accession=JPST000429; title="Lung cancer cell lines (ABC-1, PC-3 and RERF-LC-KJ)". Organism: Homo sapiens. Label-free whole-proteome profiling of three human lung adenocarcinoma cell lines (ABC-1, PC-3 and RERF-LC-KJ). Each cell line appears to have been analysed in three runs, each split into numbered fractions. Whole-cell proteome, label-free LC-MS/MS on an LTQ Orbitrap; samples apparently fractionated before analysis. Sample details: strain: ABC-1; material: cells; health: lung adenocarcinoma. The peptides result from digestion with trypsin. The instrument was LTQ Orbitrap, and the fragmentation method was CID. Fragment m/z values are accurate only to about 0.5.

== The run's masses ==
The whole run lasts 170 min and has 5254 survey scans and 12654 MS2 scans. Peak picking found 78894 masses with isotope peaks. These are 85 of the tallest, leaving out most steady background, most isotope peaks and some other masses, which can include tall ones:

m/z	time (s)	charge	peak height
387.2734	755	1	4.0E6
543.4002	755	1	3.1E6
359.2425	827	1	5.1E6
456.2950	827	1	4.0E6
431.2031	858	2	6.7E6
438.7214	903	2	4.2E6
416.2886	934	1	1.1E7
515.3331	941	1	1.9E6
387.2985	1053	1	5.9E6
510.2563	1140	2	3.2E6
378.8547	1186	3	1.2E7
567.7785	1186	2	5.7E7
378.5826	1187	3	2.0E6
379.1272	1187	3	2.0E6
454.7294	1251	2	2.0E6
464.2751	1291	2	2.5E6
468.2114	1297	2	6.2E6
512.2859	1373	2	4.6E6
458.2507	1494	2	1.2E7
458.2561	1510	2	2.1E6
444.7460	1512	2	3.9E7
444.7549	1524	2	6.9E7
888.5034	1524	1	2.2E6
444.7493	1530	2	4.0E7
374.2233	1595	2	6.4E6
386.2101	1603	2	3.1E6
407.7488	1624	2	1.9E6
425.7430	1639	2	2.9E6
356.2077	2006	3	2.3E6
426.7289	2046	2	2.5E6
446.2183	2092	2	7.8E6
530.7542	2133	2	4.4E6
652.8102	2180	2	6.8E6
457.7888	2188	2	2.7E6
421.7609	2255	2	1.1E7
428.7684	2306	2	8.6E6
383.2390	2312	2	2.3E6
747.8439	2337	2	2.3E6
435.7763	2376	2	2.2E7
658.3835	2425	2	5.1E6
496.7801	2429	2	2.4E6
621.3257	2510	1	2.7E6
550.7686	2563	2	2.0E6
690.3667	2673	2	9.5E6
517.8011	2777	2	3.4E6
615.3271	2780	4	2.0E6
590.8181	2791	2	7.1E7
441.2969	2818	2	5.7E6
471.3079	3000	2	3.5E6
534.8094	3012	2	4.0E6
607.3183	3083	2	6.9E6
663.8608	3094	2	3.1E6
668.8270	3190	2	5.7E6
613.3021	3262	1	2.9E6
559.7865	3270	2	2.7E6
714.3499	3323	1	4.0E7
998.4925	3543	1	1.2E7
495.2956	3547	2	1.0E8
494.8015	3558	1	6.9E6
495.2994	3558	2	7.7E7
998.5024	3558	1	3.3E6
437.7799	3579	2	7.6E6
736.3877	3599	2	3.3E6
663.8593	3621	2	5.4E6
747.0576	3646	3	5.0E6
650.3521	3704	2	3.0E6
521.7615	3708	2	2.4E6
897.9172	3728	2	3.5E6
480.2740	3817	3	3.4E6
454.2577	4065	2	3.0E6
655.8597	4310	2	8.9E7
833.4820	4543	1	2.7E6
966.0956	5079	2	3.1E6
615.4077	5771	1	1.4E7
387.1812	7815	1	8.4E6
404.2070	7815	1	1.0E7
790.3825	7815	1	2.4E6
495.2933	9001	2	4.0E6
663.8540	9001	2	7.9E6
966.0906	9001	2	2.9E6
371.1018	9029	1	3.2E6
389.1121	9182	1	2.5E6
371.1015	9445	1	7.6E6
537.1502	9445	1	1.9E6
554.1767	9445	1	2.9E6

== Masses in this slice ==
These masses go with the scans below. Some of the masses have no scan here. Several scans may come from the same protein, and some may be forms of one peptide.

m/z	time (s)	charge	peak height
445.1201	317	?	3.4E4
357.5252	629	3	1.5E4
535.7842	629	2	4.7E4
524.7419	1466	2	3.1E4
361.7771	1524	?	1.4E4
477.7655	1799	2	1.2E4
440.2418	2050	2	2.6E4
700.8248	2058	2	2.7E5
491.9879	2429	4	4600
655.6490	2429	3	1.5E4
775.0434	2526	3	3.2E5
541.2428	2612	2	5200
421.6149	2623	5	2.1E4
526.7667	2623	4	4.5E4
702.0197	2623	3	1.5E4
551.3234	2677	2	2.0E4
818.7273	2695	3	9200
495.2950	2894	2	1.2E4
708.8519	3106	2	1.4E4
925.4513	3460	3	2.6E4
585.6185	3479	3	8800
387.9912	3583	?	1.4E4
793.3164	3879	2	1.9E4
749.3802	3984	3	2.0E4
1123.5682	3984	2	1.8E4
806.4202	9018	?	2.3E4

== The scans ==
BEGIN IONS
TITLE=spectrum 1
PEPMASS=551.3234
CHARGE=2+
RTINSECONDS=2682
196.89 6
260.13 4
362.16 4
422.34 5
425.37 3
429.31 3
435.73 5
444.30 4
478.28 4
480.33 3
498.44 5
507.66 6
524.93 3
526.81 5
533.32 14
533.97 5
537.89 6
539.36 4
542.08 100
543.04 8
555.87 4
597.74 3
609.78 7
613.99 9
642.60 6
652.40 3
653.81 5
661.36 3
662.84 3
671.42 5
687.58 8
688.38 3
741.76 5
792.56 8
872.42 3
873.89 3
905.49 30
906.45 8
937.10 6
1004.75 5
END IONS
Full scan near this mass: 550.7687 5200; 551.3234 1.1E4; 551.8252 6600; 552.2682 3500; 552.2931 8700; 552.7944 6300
Interpreted peaks: 260.13 is y2, 792.56 is y7, 905.49 is y8, 1004.75 is y9, 642.60 is b6, 542.08 is precursor-H2O^2+, 906.45 is y8 M+1
Sequence: PVIAC[+71.0371]SVTIK (confidence 0.70)
Protein: NHP2-like protein 1 (SNU13, P55769), if the peptide is right

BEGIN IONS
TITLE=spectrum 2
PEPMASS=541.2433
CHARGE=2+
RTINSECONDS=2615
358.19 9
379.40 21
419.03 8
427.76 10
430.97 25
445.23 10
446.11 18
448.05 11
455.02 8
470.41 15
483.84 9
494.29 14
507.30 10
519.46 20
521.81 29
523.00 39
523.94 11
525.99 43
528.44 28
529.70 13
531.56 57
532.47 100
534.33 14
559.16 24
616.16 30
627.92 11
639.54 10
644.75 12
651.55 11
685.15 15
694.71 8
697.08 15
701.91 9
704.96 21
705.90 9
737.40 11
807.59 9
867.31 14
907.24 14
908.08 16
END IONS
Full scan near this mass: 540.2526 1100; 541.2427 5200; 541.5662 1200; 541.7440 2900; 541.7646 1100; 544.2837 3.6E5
Interpreted peaks: 523.00 is y5, 430.97 is b4, 559.16 is b6, 616.16 is b7, 907.24 is b10, 685.15 is b8-H2O, 532.47 is precursor-H2O^2+, 523.94 is y5 M+1
Sequence: (+42.01)-MEGAGAGSGFR (confidence 0.98)
Protein: Centromere protein X (CENPX, A8MT69)

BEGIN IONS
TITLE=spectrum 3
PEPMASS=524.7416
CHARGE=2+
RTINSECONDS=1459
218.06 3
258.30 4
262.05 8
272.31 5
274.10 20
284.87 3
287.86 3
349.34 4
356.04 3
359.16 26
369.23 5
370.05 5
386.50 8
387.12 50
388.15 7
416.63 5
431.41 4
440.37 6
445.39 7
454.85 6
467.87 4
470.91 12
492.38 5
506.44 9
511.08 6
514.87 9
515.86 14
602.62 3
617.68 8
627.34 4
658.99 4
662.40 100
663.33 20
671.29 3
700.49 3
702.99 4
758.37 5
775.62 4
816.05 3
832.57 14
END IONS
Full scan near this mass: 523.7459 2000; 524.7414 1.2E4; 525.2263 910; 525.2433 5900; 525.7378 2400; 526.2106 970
Interpreted peaks: 349.34 is y2, 662.40 is y5, 832.57 is y7, 274.10 is b3, 387.12 is b4, 700.49 is b7, 758.37 is y6-NH3, 369.23 is b4-H2O, 359.16 is a4, 515.86 is precursor-H2O^2+, 388.15 is b4 M+1, 663.33 is y5 M+1
Sequence: SEGLPSEC[+71.0371]R (confidence 0.90)
Protein: Homeodomain-only protein (HOPX, Q9BPY8)

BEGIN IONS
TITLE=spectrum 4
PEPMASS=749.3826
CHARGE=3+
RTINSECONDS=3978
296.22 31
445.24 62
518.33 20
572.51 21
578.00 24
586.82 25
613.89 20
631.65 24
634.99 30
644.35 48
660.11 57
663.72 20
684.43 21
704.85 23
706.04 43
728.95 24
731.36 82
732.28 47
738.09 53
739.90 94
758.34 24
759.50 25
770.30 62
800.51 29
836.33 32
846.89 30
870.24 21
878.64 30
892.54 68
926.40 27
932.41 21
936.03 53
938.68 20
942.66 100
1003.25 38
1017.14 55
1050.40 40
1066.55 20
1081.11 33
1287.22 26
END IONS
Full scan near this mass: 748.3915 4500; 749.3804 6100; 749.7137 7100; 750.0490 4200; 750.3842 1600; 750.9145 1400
Interpreted peaks: 758.34 is y7, 578.00 is y18^3+, 445.24 is b4, 731.36 is b7, 878.64 is b8, 644.35 is b13^2+, 586.82 is b12-H2O^2+, 684.43 is y6-NH3 or y15^2+, 1050.40 is b22^2+ or y22^2+, 732.28 is b7 M+1
Sequence: FTPVASKFSPGAPGGSGSQPNQK (confidence 0.90)
Protein: Zyxin (ZYX, Q15942)

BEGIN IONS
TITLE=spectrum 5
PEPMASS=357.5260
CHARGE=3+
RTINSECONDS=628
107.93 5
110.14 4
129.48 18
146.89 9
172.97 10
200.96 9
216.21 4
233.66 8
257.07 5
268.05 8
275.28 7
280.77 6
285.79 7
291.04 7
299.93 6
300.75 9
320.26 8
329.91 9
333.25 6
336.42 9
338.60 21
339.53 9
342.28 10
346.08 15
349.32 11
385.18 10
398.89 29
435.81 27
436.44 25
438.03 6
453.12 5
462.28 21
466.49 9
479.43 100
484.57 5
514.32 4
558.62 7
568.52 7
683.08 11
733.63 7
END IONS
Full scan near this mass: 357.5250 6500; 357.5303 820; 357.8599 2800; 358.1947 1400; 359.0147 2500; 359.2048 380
Interpreted peaks: 275.28 is y2, 435.81 is y7^2+, 291.04 is y7^3+, 479.43 is y8^2+, 200.96 is b2, 233.66 is b4^2+, 398.89 is b7^2+, 320.26 is b3-H2O or y8^3+, 110.14 is imm H
Sequence: ISHQSQDKK (confidence 0.99)
Protein: 14 kDa phosphohistidine phosphatase (PHPT1, Q9NRX4)

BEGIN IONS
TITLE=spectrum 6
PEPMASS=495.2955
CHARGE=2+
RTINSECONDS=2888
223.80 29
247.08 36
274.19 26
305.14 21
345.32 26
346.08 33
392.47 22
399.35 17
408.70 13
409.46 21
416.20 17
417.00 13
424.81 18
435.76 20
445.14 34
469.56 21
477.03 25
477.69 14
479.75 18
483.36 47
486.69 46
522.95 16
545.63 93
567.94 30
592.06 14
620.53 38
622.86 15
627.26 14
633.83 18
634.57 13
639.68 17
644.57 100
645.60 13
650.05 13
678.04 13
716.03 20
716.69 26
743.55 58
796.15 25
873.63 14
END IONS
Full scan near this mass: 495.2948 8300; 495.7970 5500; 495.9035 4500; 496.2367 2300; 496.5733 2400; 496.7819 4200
Interpreted peaks: 274.19 is y2, 345.32 is y3, 416.20 is y4, 545.63 is y5, 644.57 is y6, 743.55 is y7, 247.08 is b2, 346.08 is b3, 445.14 is b4, 399.35 is y4-NH3, 627.26 is b6-H2O or y6-NH3, 486.69 is precursor-H2O^2+, 645.60 is y6 M+1
Sequence: VFVVEAAVR (confidence 0.99)
Protein: Centromere protein X (CENPX, A8MT69)

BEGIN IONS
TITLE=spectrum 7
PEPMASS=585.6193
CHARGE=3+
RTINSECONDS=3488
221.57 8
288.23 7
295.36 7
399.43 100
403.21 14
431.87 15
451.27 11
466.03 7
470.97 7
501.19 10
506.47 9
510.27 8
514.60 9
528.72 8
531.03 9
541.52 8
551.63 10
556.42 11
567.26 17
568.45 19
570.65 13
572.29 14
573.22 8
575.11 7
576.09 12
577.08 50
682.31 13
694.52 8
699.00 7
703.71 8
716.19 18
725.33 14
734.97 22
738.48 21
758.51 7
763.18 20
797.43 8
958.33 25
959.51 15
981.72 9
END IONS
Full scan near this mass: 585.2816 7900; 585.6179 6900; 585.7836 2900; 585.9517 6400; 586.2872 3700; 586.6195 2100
Interpreted peaks: 501.19 is y4, 572.29 is y5, 797.43 is y7, 399.43 is y7^2+, 699.00 is y12^2+, 288.23 is b2, 758.51 is b6, 958.33 is b8, 528.72 is b9^2+, 682.31 is y6-H2O, 725.33 is y13-H2O^2+, 470.97 is b8-H2O^2+, 959.51 is b8 M+1
Sequence: C[+71.0371]LAFHDISPQAPTHF (confidence 0.90)
Protein: Adenosine 5'-monophosphoramidase HINT1 (HINT1, P49773)

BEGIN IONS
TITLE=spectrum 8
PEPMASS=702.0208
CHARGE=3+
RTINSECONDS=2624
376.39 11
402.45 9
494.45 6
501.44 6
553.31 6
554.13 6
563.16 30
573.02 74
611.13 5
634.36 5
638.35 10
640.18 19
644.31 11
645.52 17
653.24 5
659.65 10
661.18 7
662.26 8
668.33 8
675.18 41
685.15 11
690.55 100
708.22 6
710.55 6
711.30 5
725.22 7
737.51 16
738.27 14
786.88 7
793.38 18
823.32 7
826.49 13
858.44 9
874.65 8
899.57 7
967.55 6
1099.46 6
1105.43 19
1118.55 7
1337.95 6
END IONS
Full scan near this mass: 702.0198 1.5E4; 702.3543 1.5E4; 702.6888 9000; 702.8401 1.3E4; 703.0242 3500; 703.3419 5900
Interpreted peaks: 402.45 is y4, 501.44 is y5, 638.35 is y6, 376.39 is y7^2+, 494.45 is y9^2+, 563.16 is y10^2+, 737.51 is y13^2+, 858.44 is y16^2+, 573.02 is y16^3+, 611.13 is y17^3+, 640.18 is y18^3+, 1099.46 is b11-H2O, 668.33 is b13-H2O^2+, 793.38 is b15-H2O^2+, 899.57 is b17-H2O^2+, 644.31 is y11^2+ or b19^3+
Sequence: EGSDGGQSVYHVHLHVLGGR (confidence 0.90)
Protein: Adenosine 5'-monophosphoramidase HINT1 (HINT1, P49773)

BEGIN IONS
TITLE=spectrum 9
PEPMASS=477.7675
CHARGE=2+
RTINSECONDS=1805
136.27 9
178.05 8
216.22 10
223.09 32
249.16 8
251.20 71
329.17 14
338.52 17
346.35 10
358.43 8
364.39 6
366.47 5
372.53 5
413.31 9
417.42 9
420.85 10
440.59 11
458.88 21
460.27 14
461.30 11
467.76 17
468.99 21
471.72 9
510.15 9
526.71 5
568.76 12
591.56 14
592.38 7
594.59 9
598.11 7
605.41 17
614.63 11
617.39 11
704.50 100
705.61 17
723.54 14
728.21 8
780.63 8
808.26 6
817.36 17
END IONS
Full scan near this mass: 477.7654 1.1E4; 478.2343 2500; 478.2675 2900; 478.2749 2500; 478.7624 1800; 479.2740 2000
Interpreted peaks: 460.27 is y4, 591.56 is y5, 704.50 is y6, 817.36 is y7, 251.20 is b2, 364.39 is b3, 594.59 is b5, 723.54 is b6, 780.63 is b7, 346.35 is b3-H2O, 223.09 is a2, 468.99 is precursor-H2O^2+, 592.38 is y5 M+1, 705.61 is y6 M+1
Sequence: HIIMVEGR (confidence 0.99)
Protein: Peptidyl-prolyl cis-trans isomerase NIMA-interacting 4 (PIN4, Q9Y237)

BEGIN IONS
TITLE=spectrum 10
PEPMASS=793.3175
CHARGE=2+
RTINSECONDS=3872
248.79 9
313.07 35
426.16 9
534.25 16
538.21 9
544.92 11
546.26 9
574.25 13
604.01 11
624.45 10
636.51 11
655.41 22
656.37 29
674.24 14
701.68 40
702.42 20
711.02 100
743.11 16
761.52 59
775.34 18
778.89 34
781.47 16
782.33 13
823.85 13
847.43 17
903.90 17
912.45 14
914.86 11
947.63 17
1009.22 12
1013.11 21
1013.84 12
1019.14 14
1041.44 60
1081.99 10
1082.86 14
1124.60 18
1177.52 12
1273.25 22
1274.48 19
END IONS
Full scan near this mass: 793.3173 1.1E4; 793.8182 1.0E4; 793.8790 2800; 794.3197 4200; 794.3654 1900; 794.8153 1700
Interpreted peaks: 544.92 is y4, 674.24 is y5, 1013.11 is y8, 701.68 is y11^2+, 781.47 is b7, 912.45 is b8, 1041.44 is b9, 711.02 is b12^2+, 313.07 is y2 or b3, 426.16 is b4-H2O or y3-H2O, 1273.25 is y10 or b11
Sequence: PSQMEHAMETMM(+15.99)F (confidence 0.65); or PSQMEHAMETM(+15.99)MF (confidence 0.30)
Too few site-determining ions to place the modification firmly.
Protein: Protein S100-A10 (S100A10, P60903)

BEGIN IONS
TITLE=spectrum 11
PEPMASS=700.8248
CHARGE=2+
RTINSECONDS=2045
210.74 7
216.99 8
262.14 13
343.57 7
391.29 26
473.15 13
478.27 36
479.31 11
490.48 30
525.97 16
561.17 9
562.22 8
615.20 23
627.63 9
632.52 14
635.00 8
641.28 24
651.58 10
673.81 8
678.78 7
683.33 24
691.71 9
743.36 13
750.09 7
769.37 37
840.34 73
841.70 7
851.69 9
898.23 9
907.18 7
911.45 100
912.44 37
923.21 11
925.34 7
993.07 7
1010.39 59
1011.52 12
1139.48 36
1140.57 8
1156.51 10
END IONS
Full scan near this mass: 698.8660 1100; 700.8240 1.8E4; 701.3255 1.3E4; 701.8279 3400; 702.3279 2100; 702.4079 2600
Interpreted peaks: 478.27 is y4, 641.28 is y5, 769.37 is y6, 840.34 is y7, 911.45 is y8, 1010.39 is y9, 1139.48 is y10, 627.63 is y11^2+, 490.48 is b4, 561.17 is b5, 632.52 is b6, 923.21 is b8, 473.15 is b4-NH3, 615.20 is b6-NH3, 743.36 is b7-NH3, 262.14 is b2 or y2, 391.29 is y3 or b3, 691.71 is precursor-H2O^2+, 479.31 is y4 M+1, 912.44 is y8 M+1, 1011.52 is y9 M+1, 1140.57 is y10 M+1
Sequence: FNEVAAQYSEDK (confidence 0.99)
Protein: Peptidyl-prolyl cis-trans isomerase NIMA-interacting 4 (PIN4, Q9Y237)

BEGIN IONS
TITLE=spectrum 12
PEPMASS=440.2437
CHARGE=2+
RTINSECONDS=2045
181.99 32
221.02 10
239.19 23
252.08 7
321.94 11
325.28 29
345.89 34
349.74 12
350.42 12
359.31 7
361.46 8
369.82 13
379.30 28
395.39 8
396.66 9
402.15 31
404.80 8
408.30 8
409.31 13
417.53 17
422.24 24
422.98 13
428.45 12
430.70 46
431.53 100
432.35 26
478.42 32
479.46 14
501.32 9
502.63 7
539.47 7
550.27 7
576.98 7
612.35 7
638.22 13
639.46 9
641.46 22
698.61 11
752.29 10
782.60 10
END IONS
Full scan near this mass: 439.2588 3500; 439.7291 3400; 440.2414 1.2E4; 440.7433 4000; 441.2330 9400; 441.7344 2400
Interpreted peaks: 181.99 is y1, 239.19 is y2, 402.15 is y3, 501.32 is y4, 638.22 is y5, 379.30 is b3, 478.42 is b4, 641.46 is b5, 698.61 is b6, 221.02 is y2-H2O, 361.46 is b3-H2O, 431.53 is precursor-H2O^2+, 479.46 is b4 M+1
Sequence: KIHVYGY (confidence 0.99)
Protein: 14 kDa phosphohistidine phosphatase (PHPT1, Q9NRX4)

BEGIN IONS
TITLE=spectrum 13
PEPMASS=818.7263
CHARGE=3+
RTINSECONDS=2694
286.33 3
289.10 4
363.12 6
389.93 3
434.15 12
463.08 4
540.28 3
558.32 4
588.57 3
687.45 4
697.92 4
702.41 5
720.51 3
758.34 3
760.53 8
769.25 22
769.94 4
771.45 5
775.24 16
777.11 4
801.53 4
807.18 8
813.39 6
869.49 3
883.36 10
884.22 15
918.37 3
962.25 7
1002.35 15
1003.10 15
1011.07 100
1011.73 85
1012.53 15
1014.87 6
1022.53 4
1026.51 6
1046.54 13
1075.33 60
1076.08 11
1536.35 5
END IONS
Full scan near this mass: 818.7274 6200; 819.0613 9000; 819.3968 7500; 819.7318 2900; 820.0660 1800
Interpreted peaks: 720.51 is y13^2+, 883.36 is y16^2+, 1011.07 is y19^2+, 1046.54 is y20^2+, 1075.33 is y21^2+, 775.24 is y22^3+, 363.12 is b3, 434.15 is b4, 918.37 is b9, 769.25 is y14^2+ or y22-H2O^3+, 1002.35 is y19-H2O^2+ or y19-NH3^2+
Sequence: MC[+71.0371]GAPSATQPATAETQHIADQVR (confidence 0.90)
Protein: Cystatin-B (CSTB, P04080)

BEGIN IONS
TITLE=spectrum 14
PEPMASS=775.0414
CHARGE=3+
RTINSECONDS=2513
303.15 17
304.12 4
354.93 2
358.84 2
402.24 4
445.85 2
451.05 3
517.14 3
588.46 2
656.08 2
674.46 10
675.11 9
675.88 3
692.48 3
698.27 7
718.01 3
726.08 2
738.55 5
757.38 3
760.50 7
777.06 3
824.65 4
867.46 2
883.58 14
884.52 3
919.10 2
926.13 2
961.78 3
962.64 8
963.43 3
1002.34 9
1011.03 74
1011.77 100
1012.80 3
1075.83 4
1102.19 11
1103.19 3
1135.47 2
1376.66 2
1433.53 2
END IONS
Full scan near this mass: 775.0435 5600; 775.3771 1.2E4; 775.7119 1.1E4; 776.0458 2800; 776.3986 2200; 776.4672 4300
Relative to scan 13, this peptide measures about 131.05 Da lighter. The peaks in common include that scan's y16^2+ and y19^2+. Moved by the same mass: that scan's b4 to 303.15 (b3 here).
Interpreted peaks: 402.24 is y3, 517.14 is y4, 588.46 is y5, 883.58 is y16^2+, 919.10 is y17^2+, 962.64 is y18^2+, 1011.03 is y19^2+, 674.46 is y19^3+, 698.27 is y20^3+, 303.15 is b3, 961.78 is b19^2+, 867.46 is b9-NH3, 1002.34 is y19-H2O^2+ or y19-NH3^2+
Sequence: C[+71.0371]GAPSATQPATAETQHIADQVR (confidence 0.90)
Protein: Cystatin-B (CSTB, P04080)

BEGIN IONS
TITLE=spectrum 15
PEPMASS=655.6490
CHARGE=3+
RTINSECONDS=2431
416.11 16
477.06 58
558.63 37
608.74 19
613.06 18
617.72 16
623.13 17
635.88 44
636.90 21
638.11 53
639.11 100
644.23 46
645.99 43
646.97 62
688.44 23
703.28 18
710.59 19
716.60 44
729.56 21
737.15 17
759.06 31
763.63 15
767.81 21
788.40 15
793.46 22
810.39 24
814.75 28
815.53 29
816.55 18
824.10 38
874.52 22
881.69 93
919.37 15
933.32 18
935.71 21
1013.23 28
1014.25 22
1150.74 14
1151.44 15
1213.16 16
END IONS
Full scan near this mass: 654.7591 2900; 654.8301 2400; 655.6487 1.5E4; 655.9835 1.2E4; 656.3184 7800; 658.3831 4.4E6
Interpreted peaks: 1150.74 is y10, 716.60 is b6, 815.53 is b7, 477.06 is b8^2+, 558.63 is b9^2+, 608.74 is b10^2+, 703.28 is b12^2+, 824.10 is b14^2+, 881.69 is b15^2+, 688.44 is a6, 816.55 is b7 M+1
Sequence: RGQTC[+71.0371]VVHYTGMLEDGK (confidence 0.90)
Protein: Peptidyl-prolyl cis-trans isomerase FKBP1A (FKBP1A, P62942)

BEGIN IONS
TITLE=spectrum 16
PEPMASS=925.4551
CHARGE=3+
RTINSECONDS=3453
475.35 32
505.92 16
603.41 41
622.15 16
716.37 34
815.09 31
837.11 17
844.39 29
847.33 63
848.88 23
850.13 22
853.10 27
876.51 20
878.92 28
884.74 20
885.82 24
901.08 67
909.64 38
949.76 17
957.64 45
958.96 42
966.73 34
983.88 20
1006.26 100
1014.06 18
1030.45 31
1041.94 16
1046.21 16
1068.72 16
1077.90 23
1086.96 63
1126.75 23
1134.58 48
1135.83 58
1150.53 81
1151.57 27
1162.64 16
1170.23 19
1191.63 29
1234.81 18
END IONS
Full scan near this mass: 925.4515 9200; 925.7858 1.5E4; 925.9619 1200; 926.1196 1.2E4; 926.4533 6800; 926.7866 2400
Interpreted peaks: 475.35 is y4, 603.41 is y5, 716.37 is y6, 844.39 is y7, 957.64 is y8, 622.15 is y11^2+, 949.76 is y16^2+, 1006.26 is y17^2+, 1134.58 is y20^2+, 1191.63 is y21^2+, 853.10 is y22^3+, 909.64 is b16^2+, 1030.45 is b18^2+, 1086.96 is b19^2+, 1150.53 is b20^2+, 1170.23 is b21-H2O^2+
Sequence: FAC[+71.0371]NGTVIEHPEYGEVIQLQGDQR (confidence 0.90)
Protein: Eukaryotic translation initiation factor 1b (EIF1B, O60739) (or a close relative)

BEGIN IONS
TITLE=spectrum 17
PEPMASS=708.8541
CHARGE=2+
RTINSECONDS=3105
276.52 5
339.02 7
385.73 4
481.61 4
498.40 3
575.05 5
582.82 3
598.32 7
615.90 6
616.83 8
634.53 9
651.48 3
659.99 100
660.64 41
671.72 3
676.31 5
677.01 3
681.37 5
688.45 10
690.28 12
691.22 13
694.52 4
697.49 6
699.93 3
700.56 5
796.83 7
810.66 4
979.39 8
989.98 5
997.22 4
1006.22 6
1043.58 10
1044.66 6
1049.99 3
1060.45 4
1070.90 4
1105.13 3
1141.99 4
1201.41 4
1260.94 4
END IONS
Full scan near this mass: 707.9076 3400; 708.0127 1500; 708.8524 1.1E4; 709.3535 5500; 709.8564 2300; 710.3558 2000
Interpreted peaks: nothing assigned
Sequence: C[+71.0371]TTEGQQKPPTR (confidence 0.90)
Protein: Vezatin (VEZT, Q9HBM0)

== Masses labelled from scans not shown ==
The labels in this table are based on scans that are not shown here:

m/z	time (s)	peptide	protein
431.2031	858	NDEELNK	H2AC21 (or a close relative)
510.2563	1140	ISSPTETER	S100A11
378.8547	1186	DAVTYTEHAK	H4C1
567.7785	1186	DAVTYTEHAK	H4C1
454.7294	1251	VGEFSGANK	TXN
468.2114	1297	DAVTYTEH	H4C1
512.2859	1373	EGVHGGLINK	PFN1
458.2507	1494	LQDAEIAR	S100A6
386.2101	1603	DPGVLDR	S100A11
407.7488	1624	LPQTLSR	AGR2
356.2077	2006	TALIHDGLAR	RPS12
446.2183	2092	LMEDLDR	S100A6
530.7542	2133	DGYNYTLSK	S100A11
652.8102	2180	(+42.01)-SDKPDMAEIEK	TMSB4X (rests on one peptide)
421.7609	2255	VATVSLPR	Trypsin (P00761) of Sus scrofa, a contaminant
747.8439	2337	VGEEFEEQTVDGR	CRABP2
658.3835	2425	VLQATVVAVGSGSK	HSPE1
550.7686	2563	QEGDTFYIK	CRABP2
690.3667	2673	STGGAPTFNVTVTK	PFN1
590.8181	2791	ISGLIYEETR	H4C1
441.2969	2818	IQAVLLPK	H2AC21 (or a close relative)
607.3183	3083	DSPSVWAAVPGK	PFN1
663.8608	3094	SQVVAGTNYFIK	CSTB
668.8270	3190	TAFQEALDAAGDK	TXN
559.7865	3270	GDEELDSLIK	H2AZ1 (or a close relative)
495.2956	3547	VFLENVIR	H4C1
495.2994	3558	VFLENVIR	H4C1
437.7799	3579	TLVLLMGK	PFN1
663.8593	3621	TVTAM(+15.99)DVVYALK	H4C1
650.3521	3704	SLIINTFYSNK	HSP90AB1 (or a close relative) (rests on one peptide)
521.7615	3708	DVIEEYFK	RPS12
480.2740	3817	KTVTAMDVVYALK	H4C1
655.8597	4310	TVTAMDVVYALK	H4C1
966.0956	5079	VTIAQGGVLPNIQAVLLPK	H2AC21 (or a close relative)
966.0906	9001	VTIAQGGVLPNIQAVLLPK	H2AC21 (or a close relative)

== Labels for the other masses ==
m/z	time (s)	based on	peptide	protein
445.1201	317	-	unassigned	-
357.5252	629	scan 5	ISHQSQDKK	PHPT1
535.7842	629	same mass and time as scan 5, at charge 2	ISHQSQDKK	PHPT1
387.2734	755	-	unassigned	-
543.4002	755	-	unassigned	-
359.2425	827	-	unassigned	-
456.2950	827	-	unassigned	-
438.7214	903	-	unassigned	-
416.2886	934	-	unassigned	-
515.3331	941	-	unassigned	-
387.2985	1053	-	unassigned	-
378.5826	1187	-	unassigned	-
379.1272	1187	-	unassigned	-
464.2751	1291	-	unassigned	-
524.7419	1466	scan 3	SEGLPSEC[+71.0371]R	HOPX
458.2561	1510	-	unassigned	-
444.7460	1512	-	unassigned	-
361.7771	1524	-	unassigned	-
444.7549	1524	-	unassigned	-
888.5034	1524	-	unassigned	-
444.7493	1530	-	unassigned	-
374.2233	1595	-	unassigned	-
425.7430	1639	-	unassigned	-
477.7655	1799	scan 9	HIIMVEGR	PIN4
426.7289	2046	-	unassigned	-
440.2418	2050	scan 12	KIHVYGY	PHPT1
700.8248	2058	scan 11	FNEVAAQYSEDK	PIN4
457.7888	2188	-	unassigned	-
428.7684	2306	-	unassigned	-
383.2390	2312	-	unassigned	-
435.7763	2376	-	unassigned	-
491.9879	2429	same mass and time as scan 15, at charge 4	RGQTC[+71.0371]VVHYTGMLEDGK	FKBP1A
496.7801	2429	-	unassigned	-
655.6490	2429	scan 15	RGQTC[+71.0371]VVHYTGMLEDGK	FKBP1A
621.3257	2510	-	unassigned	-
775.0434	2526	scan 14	C[+71.0371]GAPSATQPATAETQHIADQVR	CSTB
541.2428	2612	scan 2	(+42.01)-MEGAGAGSGFR	CENPX
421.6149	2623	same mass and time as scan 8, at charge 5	EGSDGGQSVYHVHLHVLGGR	HINT1
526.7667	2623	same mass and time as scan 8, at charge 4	EGSDGGQSVYHVHLHVLGGR	HINT1
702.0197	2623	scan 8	EGSDGGQSVYHVHLHVLGGR	HINT1
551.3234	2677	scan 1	PVIAC[+71.0371]SVTIK (uncertain)	SNU13, if the peptide is right
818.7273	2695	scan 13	MC[+71.0371]GAPSATQPATAETQHIADQVR	CSTB
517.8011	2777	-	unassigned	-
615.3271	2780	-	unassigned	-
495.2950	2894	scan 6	VFVVEAAVR	CENPX
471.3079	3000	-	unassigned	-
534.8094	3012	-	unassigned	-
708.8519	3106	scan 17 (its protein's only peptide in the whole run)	C[+71.0371]TTEGQQKPPTR	VEZT (rests on one peptide)
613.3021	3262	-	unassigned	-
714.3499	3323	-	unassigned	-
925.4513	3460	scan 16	FAC[+71.0371]NGTVIEHPEYGEVIQLQGDQR	EIF1B (or a close relative)
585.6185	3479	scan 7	C[+71.0371]LAFHDISPQAPTHF	HINT1
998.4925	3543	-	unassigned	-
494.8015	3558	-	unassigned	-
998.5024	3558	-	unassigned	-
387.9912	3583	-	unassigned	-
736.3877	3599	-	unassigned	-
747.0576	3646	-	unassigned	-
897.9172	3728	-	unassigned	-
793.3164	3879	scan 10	PSQMEHAMETMM(+15.99)F (site uncertain)	S100A10
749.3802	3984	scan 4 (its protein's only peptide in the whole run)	FTPVASKFSPGAPGGSGSQPNQK	ZYX (rests on one peptide)
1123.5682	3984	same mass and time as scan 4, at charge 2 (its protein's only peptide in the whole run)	FTPVASKFSPGAPGGSGSQPNQK	ZYX (rests on one peptide)
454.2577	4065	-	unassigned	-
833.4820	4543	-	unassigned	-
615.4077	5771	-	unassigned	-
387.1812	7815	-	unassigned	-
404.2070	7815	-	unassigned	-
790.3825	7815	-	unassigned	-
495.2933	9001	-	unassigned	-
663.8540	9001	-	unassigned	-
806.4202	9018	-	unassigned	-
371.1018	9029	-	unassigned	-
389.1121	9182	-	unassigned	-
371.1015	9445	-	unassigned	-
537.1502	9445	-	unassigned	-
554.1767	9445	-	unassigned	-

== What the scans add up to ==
- Scans 2 and 6: 2 peptides of Centromere protein X (CENPX, A8MT69). These scans cover residues 1-11 and 44-52 of its 81 residues.
- Scans 5 and 12: 2 peptides of 14 kDa phosphohistidine phosphatase (PHPT1, Q9NRX4). These scans cover residues 79-93 of its 125 residues.
- Scans 7 and 8: 2 peptides of Adenosine 5'-monophosphoramidase HINT1 (HINT1, P49773). These scans cover residues 38-52 and 100-119 of its 126 residues.
- Scans 9 and 11: 2 peptides of Peptidyl-prolyl cis-trans isomerase NIMA-interacting 4 (PIN4, Q9Y237). These scans cover residues 64-75 and 123-130 of its 131 residues.
- Scans 13 and 14: 2 peptides of Cystatin-B (CSTB, P04080). These scans cover residues 2-24 of its 98 residues.